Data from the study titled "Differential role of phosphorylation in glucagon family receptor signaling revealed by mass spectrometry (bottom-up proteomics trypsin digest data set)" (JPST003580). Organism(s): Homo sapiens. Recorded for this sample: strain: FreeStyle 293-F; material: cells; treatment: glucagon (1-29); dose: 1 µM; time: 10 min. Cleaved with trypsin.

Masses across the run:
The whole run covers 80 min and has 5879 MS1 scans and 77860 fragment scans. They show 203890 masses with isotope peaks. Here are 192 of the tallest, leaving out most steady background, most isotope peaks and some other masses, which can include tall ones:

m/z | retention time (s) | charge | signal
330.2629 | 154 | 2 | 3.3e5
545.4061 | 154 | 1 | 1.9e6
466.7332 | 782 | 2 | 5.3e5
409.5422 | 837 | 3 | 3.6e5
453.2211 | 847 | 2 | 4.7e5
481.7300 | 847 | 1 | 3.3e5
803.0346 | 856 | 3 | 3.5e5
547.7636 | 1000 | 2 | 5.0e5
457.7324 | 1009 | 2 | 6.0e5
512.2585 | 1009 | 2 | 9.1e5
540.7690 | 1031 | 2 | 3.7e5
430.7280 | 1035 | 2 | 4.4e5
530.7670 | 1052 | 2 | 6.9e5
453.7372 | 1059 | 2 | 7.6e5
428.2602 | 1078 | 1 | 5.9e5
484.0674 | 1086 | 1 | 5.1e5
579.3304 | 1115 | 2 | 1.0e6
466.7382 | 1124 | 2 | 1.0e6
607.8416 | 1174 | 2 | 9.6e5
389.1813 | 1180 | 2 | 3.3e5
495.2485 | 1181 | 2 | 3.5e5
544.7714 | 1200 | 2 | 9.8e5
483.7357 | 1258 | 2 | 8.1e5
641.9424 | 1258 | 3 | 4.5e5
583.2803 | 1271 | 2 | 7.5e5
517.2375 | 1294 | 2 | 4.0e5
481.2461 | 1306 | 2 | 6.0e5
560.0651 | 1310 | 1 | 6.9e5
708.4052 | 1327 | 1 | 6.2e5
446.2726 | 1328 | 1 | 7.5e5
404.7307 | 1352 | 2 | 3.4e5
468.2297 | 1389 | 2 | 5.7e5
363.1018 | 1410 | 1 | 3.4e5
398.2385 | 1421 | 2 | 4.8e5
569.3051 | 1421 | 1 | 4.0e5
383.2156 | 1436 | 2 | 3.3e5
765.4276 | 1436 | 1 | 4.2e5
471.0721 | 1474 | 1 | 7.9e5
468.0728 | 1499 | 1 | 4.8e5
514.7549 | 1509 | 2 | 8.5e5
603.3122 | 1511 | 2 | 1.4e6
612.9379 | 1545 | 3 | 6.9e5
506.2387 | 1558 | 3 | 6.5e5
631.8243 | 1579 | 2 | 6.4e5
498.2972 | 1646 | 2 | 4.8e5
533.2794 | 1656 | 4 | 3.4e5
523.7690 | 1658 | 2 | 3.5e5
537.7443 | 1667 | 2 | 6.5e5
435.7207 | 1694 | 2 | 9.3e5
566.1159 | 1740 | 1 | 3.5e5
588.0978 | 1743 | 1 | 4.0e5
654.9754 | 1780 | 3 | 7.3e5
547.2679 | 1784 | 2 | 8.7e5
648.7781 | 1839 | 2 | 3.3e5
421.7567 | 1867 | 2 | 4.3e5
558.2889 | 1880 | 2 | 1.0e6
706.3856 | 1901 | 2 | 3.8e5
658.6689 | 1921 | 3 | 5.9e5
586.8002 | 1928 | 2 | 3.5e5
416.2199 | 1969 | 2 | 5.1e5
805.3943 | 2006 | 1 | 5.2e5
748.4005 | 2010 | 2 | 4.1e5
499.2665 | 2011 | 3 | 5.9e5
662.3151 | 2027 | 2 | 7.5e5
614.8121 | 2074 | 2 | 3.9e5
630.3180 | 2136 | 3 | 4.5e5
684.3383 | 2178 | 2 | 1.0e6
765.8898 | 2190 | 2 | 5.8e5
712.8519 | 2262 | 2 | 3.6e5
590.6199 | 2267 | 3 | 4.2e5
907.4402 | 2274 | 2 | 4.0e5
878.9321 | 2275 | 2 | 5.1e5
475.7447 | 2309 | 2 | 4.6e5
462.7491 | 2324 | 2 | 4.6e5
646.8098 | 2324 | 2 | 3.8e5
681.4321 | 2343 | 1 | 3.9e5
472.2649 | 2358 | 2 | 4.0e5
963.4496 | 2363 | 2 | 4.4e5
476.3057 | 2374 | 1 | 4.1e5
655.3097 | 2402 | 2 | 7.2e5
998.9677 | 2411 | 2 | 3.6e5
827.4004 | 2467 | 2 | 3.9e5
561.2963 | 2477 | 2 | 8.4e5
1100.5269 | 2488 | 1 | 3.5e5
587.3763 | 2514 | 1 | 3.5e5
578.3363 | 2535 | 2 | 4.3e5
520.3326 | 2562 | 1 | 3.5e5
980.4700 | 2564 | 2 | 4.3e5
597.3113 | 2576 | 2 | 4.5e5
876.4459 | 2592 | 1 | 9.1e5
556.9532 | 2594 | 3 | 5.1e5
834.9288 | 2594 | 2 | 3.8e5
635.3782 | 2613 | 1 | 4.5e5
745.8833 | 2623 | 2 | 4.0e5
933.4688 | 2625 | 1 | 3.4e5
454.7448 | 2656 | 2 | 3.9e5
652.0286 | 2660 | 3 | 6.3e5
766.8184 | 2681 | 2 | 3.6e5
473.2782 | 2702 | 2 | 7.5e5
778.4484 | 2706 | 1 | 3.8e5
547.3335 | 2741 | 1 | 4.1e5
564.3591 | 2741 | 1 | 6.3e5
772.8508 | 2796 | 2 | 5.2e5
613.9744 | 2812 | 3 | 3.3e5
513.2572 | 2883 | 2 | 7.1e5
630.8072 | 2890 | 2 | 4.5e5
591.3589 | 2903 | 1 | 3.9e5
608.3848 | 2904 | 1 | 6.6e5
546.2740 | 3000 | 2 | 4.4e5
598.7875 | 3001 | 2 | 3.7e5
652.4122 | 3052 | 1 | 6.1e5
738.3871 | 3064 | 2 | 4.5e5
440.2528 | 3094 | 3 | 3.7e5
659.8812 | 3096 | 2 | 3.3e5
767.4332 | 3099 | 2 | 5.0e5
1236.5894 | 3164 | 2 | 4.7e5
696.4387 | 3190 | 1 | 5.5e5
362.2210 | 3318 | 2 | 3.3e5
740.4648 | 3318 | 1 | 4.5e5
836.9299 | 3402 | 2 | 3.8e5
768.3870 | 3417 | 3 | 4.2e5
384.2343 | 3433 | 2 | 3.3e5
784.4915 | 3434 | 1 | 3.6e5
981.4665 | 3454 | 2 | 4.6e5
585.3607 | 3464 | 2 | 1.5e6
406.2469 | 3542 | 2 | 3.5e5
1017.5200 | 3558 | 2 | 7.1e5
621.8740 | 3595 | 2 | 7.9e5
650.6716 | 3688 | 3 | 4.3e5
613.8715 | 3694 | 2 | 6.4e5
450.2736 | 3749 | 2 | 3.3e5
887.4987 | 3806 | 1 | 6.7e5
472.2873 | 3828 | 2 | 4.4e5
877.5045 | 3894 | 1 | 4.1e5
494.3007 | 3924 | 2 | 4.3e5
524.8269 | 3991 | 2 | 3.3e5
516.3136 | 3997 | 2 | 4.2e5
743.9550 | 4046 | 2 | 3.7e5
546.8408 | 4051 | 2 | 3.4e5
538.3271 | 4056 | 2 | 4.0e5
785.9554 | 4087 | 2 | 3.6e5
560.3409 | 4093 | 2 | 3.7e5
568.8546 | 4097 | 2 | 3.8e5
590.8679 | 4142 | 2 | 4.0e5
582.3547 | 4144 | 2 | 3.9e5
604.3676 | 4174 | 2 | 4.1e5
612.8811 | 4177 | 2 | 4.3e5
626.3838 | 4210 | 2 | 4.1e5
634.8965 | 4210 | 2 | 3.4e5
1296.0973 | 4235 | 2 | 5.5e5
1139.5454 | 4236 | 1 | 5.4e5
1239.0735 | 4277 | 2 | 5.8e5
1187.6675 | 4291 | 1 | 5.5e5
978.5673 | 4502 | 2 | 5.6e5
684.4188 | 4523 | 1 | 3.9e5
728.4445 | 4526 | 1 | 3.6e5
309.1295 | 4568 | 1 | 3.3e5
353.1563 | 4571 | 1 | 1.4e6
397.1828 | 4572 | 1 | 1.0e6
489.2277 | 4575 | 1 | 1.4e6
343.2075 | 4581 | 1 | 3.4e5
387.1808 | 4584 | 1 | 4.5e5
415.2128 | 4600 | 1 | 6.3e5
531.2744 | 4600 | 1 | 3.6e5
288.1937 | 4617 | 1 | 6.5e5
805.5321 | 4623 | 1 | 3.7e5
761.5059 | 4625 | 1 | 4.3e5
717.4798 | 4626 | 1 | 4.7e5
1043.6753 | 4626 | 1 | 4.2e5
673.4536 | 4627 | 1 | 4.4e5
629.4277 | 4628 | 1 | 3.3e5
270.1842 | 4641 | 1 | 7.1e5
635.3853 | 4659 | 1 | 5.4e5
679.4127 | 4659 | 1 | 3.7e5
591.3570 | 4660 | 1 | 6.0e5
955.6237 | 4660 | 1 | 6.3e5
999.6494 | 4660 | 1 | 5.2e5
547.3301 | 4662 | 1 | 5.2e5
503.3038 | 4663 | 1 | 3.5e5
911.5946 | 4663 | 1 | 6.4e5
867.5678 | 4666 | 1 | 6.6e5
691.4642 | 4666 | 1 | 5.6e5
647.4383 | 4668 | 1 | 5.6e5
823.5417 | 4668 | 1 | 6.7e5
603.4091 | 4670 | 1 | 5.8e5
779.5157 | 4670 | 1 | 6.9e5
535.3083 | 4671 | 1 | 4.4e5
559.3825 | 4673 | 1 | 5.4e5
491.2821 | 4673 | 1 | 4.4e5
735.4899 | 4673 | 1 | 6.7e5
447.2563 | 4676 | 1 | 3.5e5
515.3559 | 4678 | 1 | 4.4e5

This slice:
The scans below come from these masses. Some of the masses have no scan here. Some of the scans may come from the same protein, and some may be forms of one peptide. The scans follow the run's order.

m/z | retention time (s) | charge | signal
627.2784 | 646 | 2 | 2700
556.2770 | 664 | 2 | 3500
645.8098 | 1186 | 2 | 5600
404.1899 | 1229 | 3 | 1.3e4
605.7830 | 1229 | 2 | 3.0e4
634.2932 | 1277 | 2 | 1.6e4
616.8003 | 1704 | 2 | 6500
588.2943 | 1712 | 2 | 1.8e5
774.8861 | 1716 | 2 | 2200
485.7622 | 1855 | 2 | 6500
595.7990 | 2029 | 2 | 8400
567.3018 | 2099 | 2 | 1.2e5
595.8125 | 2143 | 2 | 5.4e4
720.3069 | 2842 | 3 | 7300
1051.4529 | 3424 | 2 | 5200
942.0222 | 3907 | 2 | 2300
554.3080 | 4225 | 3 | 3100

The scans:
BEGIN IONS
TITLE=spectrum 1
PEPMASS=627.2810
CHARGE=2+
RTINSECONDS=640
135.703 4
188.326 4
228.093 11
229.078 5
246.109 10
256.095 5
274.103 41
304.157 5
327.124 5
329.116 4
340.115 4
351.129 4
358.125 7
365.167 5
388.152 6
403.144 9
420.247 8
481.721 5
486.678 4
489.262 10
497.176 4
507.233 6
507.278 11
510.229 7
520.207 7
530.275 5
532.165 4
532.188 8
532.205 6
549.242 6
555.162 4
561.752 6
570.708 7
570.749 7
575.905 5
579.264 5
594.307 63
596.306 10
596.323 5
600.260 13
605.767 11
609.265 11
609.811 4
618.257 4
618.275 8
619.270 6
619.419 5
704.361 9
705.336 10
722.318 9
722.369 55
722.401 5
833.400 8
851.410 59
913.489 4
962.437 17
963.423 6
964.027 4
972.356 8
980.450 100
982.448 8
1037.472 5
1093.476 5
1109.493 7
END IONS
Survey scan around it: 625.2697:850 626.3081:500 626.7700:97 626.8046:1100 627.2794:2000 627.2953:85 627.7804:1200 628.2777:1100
Peptide: [+57.0215]-SEEEQSSSSVK
Confidence: 75%
Competing matches: SE[+57.0215]EEQSSSSVK (prob. 10%)
Assigned peaks for the first candidate: 246.11 is a2; 256.10 is b2-H2O; 274.10 is b2; 403.14 is b3; 420.25 is y4; 481.72 is y9-H2O²⁺; 489.26 is y5-H2O; 507.28 is y5; 532.19 is b4; 594.31 is y6; 618.28 is prec-H2O²⁺; 704.36 is y7-H2O; 705.34 is y7-NH3; 722.37 is y7; 833.40 is y8-H2O; 851.41 is y8; 962.44 is y9-H2O; 963.42 is y9-NH3; 980.45 is y9; 1109.49 is y10

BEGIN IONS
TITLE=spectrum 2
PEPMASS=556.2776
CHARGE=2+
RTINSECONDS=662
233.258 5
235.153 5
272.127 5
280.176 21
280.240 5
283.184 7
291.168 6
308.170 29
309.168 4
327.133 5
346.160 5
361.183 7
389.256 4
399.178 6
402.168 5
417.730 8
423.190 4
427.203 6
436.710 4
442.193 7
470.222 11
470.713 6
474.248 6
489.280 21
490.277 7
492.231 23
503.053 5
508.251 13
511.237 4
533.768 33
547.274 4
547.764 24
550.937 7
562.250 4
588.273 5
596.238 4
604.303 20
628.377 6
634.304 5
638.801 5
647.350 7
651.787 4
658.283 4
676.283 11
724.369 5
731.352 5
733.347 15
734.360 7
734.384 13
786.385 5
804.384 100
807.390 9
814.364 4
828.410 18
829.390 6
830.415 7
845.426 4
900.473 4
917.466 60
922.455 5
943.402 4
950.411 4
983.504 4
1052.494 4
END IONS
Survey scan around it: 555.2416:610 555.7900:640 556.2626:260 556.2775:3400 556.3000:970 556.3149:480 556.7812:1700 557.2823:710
Peptide: [+57.0215]-HIAEDADRK
Confidence: 55%
Competing matches: H[+57.0215]IAEDADRK (prob. 30%)
Assigned peaks for the first candidate: 280.18 is a2; 308.17 is b2; 489.28 is y4; 508.25 is b4; 547.27 is prec-H2O²⁺; 547.76 is prec-NH3²⁺; 604.30 is y5; 733.35 is y6; 804.38 is y7; 917.47 is y8

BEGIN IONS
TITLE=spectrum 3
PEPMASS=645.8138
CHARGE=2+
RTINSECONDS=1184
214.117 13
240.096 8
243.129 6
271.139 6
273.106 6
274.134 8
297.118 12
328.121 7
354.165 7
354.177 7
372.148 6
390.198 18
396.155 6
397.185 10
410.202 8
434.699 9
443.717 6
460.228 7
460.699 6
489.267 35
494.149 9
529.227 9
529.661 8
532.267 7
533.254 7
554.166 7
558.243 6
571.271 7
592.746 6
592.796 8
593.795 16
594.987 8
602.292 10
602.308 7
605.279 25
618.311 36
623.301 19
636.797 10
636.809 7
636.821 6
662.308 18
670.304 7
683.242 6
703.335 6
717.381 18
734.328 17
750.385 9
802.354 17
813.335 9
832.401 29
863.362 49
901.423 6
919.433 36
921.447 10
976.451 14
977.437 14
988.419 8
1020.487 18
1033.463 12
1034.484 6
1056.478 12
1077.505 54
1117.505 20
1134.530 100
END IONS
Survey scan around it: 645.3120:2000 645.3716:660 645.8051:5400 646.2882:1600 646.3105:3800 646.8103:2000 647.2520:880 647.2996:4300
Peptide: [+57.0215]-VGGTSDVEVNEK
Confidence: 85%
Competing matches: none
Assigned peaks: 214.12 is b2; 271.14 is b3; 354.18 is b4-H2O; 390.20 is y3; 460.23 is y8²⁺; 489.27 is y4; 618.31 is y5; 636.81 is prec-H2O²⁺; 717.38 is y6; 802.35 is b8; 832.40 is y7; 901.42 is b9; 919.43 is y8; 1020.49 is y9; 1077.51 is y10; 1117.51 is y11-NH3; 1134.53 is y11

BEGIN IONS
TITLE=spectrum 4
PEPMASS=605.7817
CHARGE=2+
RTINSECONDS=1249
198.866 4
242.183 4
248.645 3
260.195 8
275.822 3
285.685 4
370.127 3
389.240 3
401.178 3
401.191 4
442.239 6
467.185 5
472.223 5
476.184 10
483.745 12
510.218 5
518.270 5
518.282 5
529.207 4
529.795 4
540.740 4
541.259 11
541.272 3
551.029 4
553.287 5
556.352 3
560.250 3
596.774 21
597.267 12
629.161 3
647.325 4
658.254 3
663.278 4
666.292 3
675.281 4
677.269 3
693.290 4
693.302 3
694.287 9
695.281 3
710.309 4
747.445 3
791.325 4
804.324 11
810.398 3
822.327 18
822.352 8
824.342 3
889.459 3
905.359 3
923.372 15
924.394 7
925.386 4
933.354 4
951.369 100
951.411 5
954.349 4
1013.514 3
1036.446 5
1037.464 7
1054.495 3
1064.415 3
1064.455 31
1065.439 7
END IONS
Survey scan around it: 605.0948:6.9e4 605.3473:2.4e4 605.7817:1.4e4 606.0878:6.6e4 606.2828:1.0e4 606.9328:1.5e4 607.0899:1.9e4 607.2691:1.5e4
Peptide: EDRYEEEIK
Confidence: 99%
Competing matches: none
Assigned peaks: 260.20 is y2; 389.24 is y3; 401.18 is b3; 467.19 is b7-H2O²⁺; 476.18 is b7²⁺; 483.75 is y7²⁺; 518.28 is y4; 541.26 is y8²⁺; 596.77 is prec-H2O²⁺; 597.27 is prec-NH3²⁺; 647.33 is y5; 675.28 is b5-H2O; 693.29 is b5; 804.32 is b6-H2O; 810.40 is y6; 822.33 is b6; 923.37 is a7; 933.35 is b7-H2O; 951.37 is b7; 1064.46 is b8

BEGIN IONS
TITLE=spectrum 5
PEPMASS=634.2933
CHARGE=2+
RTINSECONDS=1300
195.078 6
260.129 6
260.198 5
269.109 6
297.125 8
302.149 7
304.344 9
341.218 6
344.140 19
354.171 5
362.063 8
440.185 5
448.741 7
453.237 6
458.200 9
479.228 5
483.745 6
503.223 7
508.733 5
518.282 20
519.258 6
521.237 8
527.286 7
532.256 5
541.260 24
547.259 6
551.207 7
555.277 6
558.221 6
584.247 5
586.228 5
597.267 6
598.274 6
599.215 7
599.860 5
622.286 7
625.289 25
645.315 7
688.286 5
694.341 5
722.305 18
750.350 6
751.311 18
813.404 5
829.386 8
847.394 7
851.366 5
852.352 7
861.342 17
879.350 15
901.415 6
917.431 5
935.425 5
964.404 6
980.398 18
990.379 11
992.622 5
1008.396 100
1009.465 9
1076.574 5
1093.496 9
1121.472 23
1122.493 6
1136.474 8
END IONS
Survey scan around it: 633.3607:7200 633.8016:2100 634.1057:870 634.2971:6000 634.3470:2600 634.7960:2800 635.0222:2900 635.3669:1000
Relative to scan 4, this peptide measures about 57.02 Da heavier. The peaks in common include scan 4's y2, y4, y7²⁺ and y8²⁺. Moved by the same mass: that scan's b3 to 458.20, b6 to 879.35, b7 to 1008.40, b8 to 1121.47.
Peptide: [+57.0215]-EDRYEEEIK
Confidence: 60%
Competing matches: E[+57.0215]DRYEEEIK (prob. 25%)
Assigned peaks for the first candidate: 260.20 is y2; 440.19 is b6²⁺; 458.20 is b3; 483.75 is y7²⁺; 518.28 is y4; 532.26 is y8-H2O²⁺; 541.26 is y8²⁺; 625.29 is prec-H2O²⁺; 861.34 is b6-H2O; 879.35 is b6; 980.40 is a7; 990.38 is b7-H2O; 1008.40 is b7; 1121.47 is b8

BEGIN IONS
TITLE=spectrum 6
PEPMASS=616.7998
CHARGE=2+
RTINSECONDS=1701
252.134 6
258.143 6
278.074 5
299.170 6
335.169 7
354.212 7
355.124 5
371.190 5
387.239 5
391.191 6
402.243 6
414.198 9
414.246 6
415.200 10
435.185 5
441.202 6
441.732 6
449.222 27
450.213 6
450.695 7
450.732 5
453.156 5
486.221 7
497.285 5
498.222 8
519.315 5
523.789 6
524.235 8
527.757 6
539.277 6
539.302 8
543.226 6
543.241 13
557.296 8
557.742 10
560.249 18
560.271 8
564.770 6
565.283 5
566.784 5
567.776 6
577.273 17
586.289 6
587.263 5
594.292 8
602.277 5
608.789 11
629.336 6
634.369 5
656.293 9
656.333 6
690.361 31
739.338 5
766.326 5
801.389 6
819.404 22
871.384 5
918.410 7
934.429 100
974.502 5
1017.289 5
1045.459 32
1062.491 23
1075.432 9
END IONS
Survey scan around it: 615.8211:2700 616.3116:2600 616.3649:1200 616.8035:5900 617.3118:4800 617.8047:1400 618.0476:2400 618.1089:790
Peptide: no confident match

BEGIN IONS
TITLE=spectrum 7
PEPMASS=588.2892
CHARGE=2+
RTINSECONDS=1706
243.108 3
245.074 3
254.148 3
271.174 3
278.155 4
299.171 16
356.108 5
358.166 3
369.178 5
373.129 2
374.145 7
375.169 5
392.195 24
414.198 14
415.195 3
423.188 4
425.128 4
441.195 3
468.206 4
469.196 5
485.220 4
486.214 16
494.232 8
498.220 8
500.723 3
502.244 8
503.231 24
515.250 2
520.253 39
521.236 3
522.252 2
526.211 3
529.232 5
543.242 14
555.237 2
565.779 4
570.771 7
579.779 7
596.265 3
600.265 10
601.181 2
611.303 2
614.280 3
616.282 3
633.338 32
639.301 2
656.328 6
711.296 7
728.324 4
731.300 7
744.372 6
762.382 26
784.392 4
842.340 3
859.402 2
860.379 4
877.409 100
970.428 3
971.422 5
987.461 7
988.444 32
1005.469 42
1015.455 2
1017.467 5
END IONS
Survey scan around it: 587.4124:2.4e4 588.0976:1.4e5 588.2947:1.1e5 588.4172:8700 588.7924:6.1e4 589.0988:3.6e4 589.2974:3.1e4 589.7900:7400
Peptide: AVAGGDEQVAMK
Confidence: 55%
Competing matches: AVAGDGEQVAMK (prob. 35%)
Assigned peaks for the first candidate: 278.16 is y2; 299.17 is b4; 494.23 is y10-H2O²⁺; 503.23 is y10²⁺; 579.78 is prec-NH3²⁺; 600.27 is b7; 711.30 is b8-NH3; 728.32 is b8; 859.40 is y8-H2O; 860.38 is y8-NH3; 877.41 is y8; 987.46 is y10-H2O; 988.44 is y10-NH3; 1005.47 is y10

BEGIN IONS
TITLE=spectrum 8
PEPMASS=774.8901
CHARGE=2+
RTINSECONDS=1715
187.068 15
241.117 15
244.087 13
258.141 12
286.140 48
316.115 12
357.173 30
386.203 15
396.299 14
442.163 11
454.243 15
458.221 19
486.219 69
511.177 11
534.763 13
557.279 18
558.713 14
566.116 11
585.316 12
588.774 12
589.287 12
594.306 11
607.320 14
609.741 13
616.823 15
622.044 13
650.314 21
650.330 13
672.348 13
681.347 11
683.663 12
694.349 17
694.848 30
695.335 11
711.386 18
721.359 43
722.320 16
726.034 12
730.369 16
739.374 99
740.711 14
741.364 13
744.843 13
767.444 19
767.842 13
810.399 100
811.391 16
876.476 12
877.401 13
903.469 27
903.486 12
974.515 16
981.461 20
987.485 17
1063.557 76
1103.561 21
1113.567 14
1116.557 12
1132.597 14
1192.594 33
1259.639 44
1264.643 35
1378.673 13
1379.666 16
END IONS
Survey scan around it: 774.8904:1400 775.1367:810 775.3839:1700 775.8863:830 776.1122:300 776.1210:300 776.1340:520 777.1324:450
Peptide: [+57.0215]-LDAEPRPPPTQEAA
Confidence: 90%
Competing matches: none
Assigned peaks: 286.14 is b2; 316.12 is int(DAE); 357.17 is b3; 454.24 is int(AEPR); 458.22 is a4; 486.22 is b4; 650.31 is int(PPPTQE); 694.85 is b12²⁺; 695.34 is y7-H2O; 721.36 is b6-H2O; 730.37 is b13²⁺; 739.37 is b6; 810.40 is y8; 1063.56 is y10; 1113.57 is b10-H2O; 1192.59 is y11; 1259.64 is b11; 1378.67 is y13; 1379.67 is y13+i

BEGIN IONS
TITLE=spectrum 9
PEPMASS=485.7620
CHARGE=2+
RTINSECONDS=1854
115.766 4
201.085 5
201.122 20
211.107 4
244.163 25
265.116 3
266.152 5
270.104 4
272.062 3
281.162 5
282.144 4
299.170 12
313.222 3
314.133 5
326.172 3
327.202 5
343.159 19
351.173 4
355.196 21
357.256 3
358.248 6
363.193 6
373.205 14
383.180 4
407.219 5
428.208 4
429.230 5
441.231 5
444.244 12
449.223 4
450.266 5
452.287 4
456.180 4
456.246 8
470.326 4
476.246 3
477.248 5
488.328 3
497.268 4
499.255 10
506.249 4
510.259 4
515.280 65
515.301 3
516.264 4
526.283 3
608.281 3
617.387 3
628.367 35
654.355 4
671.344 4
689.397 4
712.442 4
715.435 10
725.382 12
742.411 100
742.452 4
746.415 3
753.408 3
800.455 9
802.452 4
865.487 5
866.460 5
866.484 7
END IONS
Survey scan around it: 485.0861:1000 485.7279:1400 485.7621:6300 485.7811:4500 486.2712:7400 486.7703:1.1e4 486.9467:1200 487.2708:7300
Peptide: DINLAAEPK
Confidence: 99%
Competing matches: none
Assigned peaks: 201.09 is int(AE); 201.12 is a2; 211.11 is b2-H2O; 244.16 is y2; 299.17 is int(NLA); 343.16 is b3; 355.20 is y3-H2O; 363.19 is y7-NH3²⁺; 373.21 is y3; 444.24 is y4; 456.25 is b4; 477.25 is prec-NH3²⁺; 497.27 is y5-H2O; 510.26 is b5-NH3; 515.28 is y5; 628.37 is y6; 725.38 is y7-NH3; 742.41 is y7

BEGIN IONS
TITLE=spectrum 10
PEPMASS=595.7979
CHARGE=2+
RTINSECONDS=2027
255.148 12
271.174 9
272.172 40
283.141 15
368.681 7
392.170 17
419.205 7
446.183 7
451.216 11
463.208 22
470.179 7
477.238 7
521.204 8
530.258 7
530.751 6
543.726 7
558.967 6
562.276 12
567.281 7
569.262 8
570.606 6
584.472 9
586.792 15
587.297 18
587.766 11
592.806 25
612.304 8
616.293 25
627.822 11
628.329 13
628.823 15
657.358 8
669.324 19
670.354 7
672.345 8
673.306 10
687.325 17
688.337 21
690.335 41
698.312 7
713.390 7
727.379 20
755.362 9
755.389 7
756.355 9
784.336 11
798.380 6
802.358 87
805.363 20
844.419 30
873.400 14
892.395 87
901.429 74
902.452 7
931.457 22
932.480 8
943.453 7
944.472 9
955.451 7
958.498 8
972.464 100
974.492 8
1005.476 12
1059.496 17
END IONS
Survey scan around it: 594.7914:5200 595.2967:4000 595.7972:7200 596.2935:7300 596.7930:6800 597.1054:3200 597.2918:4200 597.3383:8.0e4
Peptide: KATDAEADVASL
Confidence: 99%
Competing matches: none
Assigned peaks: 451.22 is b9²⁺; 586.79 is prec-H2O²⁺; 587.30 is prec-H2O²⁺+i; 616.29 is b6; 669.32 is b7-H2O; 687.33 is b7; 802.36 is b8; 901.43 is b9; 944.47 is a10; 972.46 is b10; 1059.50 is b11

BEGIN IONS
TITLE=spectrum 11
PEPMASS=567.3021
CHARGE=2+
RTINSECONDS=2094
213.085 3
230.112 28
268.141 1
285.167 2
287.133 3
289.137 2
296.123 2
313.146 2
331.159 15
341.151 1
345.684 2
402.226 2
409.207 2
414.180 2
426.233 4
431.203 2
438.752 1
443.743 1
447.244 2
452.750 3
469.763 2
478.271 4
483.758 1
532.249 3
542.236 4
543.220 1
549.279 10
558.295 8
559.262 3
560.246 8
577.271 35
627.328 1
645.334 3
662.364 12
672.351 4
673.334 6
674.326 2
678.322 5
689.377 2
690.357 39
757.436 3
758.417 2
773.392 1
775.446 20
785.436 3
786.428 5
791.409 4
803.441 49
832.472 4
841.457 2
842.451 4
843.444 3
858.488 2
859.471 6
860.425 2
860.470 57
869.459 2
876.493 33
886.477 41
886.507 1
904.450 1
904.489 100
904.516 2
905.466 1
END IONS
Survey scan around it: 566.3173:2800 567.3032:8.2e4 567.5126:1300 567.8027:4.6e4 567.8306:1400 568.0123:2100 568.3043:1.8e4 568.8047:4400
Peptide: QTTITSHFAK
Confidence: 80%
Competing matches: none
Assigned peaks: 213.09 is b2-NH3; 230.11 is b2; 313.15 is b3-H2O; 331.16 is b3; 345.68 is y6²⁺; 402.23 is y7²⁺; 426.23 is b4-H2O; 443.74 is y8-H2O²⁺; 452.75 is y8²⁺; 558.30 is prec-H2O²⁺; 672.35 is y6-H2O; 673.33 is y6-NH3; 690.36 is y6; 785.44 is y7-H2O; 786.43 is y7-NH3; 803.44 is y7; 886.48 is y8-H2O; 904.49 is y8

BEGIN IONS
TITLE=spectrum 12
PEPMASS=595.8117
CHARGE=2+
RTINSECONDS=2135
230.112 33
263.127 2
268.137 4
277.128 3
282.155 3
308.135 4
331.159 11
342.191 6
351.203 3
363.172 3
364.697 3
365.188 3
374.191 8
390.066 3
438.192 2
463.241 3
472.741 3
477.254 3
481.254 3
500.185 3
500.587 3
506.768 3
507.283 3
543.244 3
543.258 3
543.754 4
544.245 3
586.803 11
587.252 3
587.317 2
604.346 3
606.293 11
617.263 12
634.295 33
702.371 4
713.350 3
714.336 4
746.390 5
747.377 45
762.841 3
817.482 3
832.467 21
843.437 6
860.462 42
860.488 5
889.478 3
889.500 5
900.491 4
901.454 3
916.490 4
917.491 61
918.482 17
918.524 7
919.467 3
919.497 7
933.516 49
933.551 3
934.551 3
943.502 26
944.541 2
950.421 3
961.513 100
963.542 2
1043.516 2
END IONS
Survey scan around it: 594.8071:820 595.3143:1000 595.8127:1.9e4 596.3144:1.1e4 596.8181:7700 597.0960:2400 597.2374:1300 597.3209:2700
Peptide: unknown

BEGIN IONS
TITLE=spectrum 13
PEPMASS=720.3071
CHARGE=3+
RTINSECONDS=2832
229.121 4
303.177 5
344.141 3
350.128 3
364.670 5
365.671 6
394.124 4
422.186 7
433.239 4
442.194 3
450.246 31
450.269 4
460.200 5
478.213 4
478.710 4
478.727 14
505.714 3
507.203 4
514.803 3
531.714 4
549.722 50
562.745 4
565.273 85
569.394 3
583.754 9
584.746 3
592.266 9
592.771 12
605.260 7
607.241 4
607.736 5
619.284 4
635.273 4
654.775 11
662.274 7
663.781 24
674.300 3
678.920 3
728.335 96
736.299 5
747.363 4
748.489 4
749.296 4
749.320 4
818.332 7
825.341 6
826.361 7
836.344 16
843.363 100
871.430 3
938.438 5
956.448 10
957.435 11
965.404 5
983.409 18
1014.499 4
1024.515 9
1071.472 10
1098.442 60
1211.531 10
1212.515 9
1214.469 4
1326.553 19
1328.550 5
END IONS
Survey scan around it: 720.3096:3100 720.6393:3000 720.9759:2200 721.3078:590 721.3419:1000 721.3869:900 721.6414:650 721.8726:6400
Peptide: [+57.0215]-SAAEMYGSSFDLDYDFQR
Confidence: 25%
Competing matches: SAAEM[+57.0215]YGSSFDLDYDFQR (prob. 10%)
Assigned peaks for the first candidate: 303.18 is y2; 364.67 is y5²⁺; 394.12 is int(DYD); 422.19 is y6²⁺; 450.25 is y3; 478.73 is y7²⁺; 565.27 is y4; 728.34 is y5; 749.30 is b7-H2O; 843.36 is y6; 938.44 is y7-H2O; 956.45 is y7; 1071.47 is y8

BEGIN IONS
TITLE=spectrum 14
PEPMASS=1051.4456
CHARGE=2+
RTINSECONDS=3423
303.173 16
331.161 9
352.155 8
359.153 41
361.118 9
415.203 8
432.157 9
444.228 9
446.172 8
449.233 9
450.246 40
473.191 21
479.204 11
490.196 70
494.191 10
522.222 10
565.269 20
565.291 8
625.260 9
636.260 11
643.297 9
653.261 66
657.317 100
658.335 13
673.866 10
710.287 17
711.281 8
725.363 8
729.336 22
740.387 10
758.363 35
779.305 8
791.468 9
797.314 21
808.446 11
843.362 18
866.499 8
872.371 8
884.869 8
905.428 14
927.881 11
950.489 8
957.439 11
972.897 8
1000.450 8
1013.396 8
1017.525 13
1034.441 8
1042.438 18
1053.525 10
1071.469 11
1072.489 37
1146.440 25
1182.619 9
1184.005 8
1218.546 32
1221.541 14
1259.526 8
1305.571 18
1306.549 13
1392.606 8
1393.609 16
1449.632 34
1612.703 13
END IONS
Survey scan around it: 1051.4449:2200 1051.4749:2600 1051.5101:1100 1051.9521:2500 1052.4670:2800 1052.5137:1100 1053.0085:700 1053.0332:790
Peptide: SAAEMYGSSFDLDYDFQR
Confidence: 99%
Competing matches: none
Assigned peaks: 303.17 is y2; 331.16 is a4; 359.15 is b4; 450.25 is y3; 490.20 is b5; 565.27 is y4; 625.26 is a6; 653.26 is b6; 710.29 is b7; 779.31 is b8-H2O; 797.31 is b8; 843.36 is y6; 872.37 is y14²⁺; 927.88 is y15-H2O²⁺; 1013.40 is b10-H2O; 1042.44 is prec-H2O²⁺; 1071.47 is y8; 1146.44 is b11; 1218.55 is y9; 1259.53 is b12; 1305.57 is y10; 1392.61 is y11; 1449.63 is y12; 1612.70 is y13

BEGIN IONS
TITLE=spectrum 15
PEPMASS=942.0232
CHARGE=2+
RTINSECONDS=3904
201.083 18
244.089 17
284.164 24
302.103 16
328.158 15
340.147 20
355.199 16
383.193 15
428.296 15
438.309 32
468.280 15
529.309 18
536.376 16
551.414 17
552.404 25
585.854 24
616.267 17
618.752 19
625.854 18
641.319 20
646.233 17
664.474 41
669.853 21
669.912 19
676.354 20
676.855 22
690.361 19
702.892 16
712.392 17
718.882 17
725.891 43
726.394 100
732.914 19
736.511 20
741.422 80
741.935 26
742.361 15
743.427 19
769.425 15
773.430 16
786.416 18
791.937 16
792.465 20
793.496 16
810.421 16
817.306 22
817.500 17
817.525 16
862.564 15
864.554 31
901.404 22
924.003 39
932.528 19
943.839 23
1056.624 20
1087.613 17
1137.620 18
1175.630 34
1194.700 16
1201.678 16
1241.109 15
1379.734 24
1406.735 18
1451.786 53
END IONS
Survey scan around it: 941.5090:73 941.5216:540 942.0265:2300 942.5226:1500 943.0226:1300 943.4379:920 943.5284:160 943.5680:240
Peptide: KPLVIIAEDVDGEALSTL
Confidence: 70%
Competing matches: none
Assigned peaks: 438.31 is b4; 625.85 is b12²⁺; 664.47 is b6; 690.36 is y7; 725.89 is b14²⁺; 773.43 is b15-H2O²⁺; 864.55 is b8; 1379.73 is b13

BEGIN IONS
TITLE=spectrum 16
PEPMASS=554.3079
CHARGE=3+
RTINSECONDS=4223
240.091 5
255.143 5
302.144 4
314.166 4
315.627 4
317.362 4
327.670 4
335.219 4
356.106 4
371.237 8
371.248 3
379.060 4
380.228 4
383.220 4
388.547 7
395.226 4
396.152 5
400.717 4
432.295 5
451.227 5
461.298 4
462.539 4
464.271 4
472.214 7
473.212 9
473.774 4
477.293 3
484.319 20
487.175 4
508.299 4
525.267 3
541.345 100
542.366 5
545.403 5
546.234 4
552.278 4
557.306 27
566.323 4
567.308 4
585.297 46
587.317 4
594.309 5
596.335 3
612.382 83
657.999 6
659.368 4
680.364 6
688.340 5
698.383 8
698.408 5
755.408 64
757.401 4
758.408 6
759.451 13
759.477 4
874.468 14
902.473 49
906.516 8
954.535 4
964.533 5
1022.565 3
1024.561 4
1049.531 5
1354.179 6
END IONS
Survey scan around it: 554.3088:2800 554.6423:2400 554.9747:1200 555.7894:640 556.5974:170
Peptide: REEGILGFFAGLVPR
Confidence: 99%
Competing matches: none
Assigned peaks: 255.14 is y2-NH3; 371.24 is y3; 380.23 is y7²⁺; 472.21 is b4; 484.32 is y4; 525.27 is b9²⁺; 541.35 is y5; 552.28 is b10-NH3²⁺; 557.31 is a5; 585.30 is b5; 612.38 is y6; 680.36 is b6-H2O; 698.38 is b6; 755.41 is b7; 759.45 is y7; 902.47 is b8; 906.52 is y8; 1049.53 is b9

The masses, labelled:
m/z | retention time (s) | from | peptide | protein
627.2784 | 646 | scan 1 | [+57.0215]-SEEEQSSSSVK (uncertain) | HNRNPC, if the peptide is right
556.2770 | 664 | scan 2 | [+57.0215]-HIAEDADRK (site uncertain) | TPM1
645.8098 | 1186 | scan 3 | [+57.0215]-VGGTSDVEVNEK | HSPD1
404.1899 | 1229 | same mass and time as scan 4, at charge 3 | EDRYEEEIK | TPM1
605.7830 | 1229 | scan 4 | EDRYEEEIK | TPM1
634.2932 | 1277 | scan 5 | [+57.0215]-EDRYEEEIK (site uncertain) | TPM1
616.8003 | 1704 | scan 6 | unassigned | -
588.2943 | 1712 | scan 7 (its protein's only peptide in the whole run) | AVAGGDEQVAMK (uncertain) | RBCK1, if the peptide is right (rests on one peptide)
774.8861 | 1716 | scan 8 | [+57.0215]-LDAEPRPPPTQEAA | FARSA
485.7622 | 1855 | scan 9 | DINLAAEPK | HNRNPC (or a close relative)
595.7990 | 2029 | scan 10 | KATDAEADVASL | TPM1 (or a close relative)
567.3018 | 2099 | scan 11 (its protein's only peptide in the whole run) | QTTITSHFAK (uncertain) | DNMT1, if the peptide is right (rests on one peptide)
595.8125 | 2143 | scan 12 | unassigned | -
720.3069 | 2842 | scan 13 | [+57.0215]-SAAEMYGSSFDLDYDFQR (only a guess) | a variant or close relative of HNRNPC, if the peptide is right
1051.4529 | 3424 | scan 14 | SAAEMYGSSFDLDYDFQR | a variant or close relative of HNRNPC
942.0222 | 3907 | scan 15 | KPLVIIAEDVDGEALSTL (uncertain) | HSPD1, if the peptide is right
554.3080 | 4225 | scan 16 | REEGILGFFAGLVPR | MTCH2

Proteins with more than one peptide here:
- Scans 2, 4, 5 and 10: 3 peptides of Tropomyosin alpha-1 chain (TPM1, P09493). These scans cover residues 77-88, 153-161 and 218-226 of its 284 residues. 1 of the peptides could also come from a close relative.
- Scans 9 and 14: 2 peptides of Heterogeneous nuclear ribonucleoproteins C1/C2 (HNRNPC, P07910) or of its close relatives. Scans 1 and 13 may belong here too.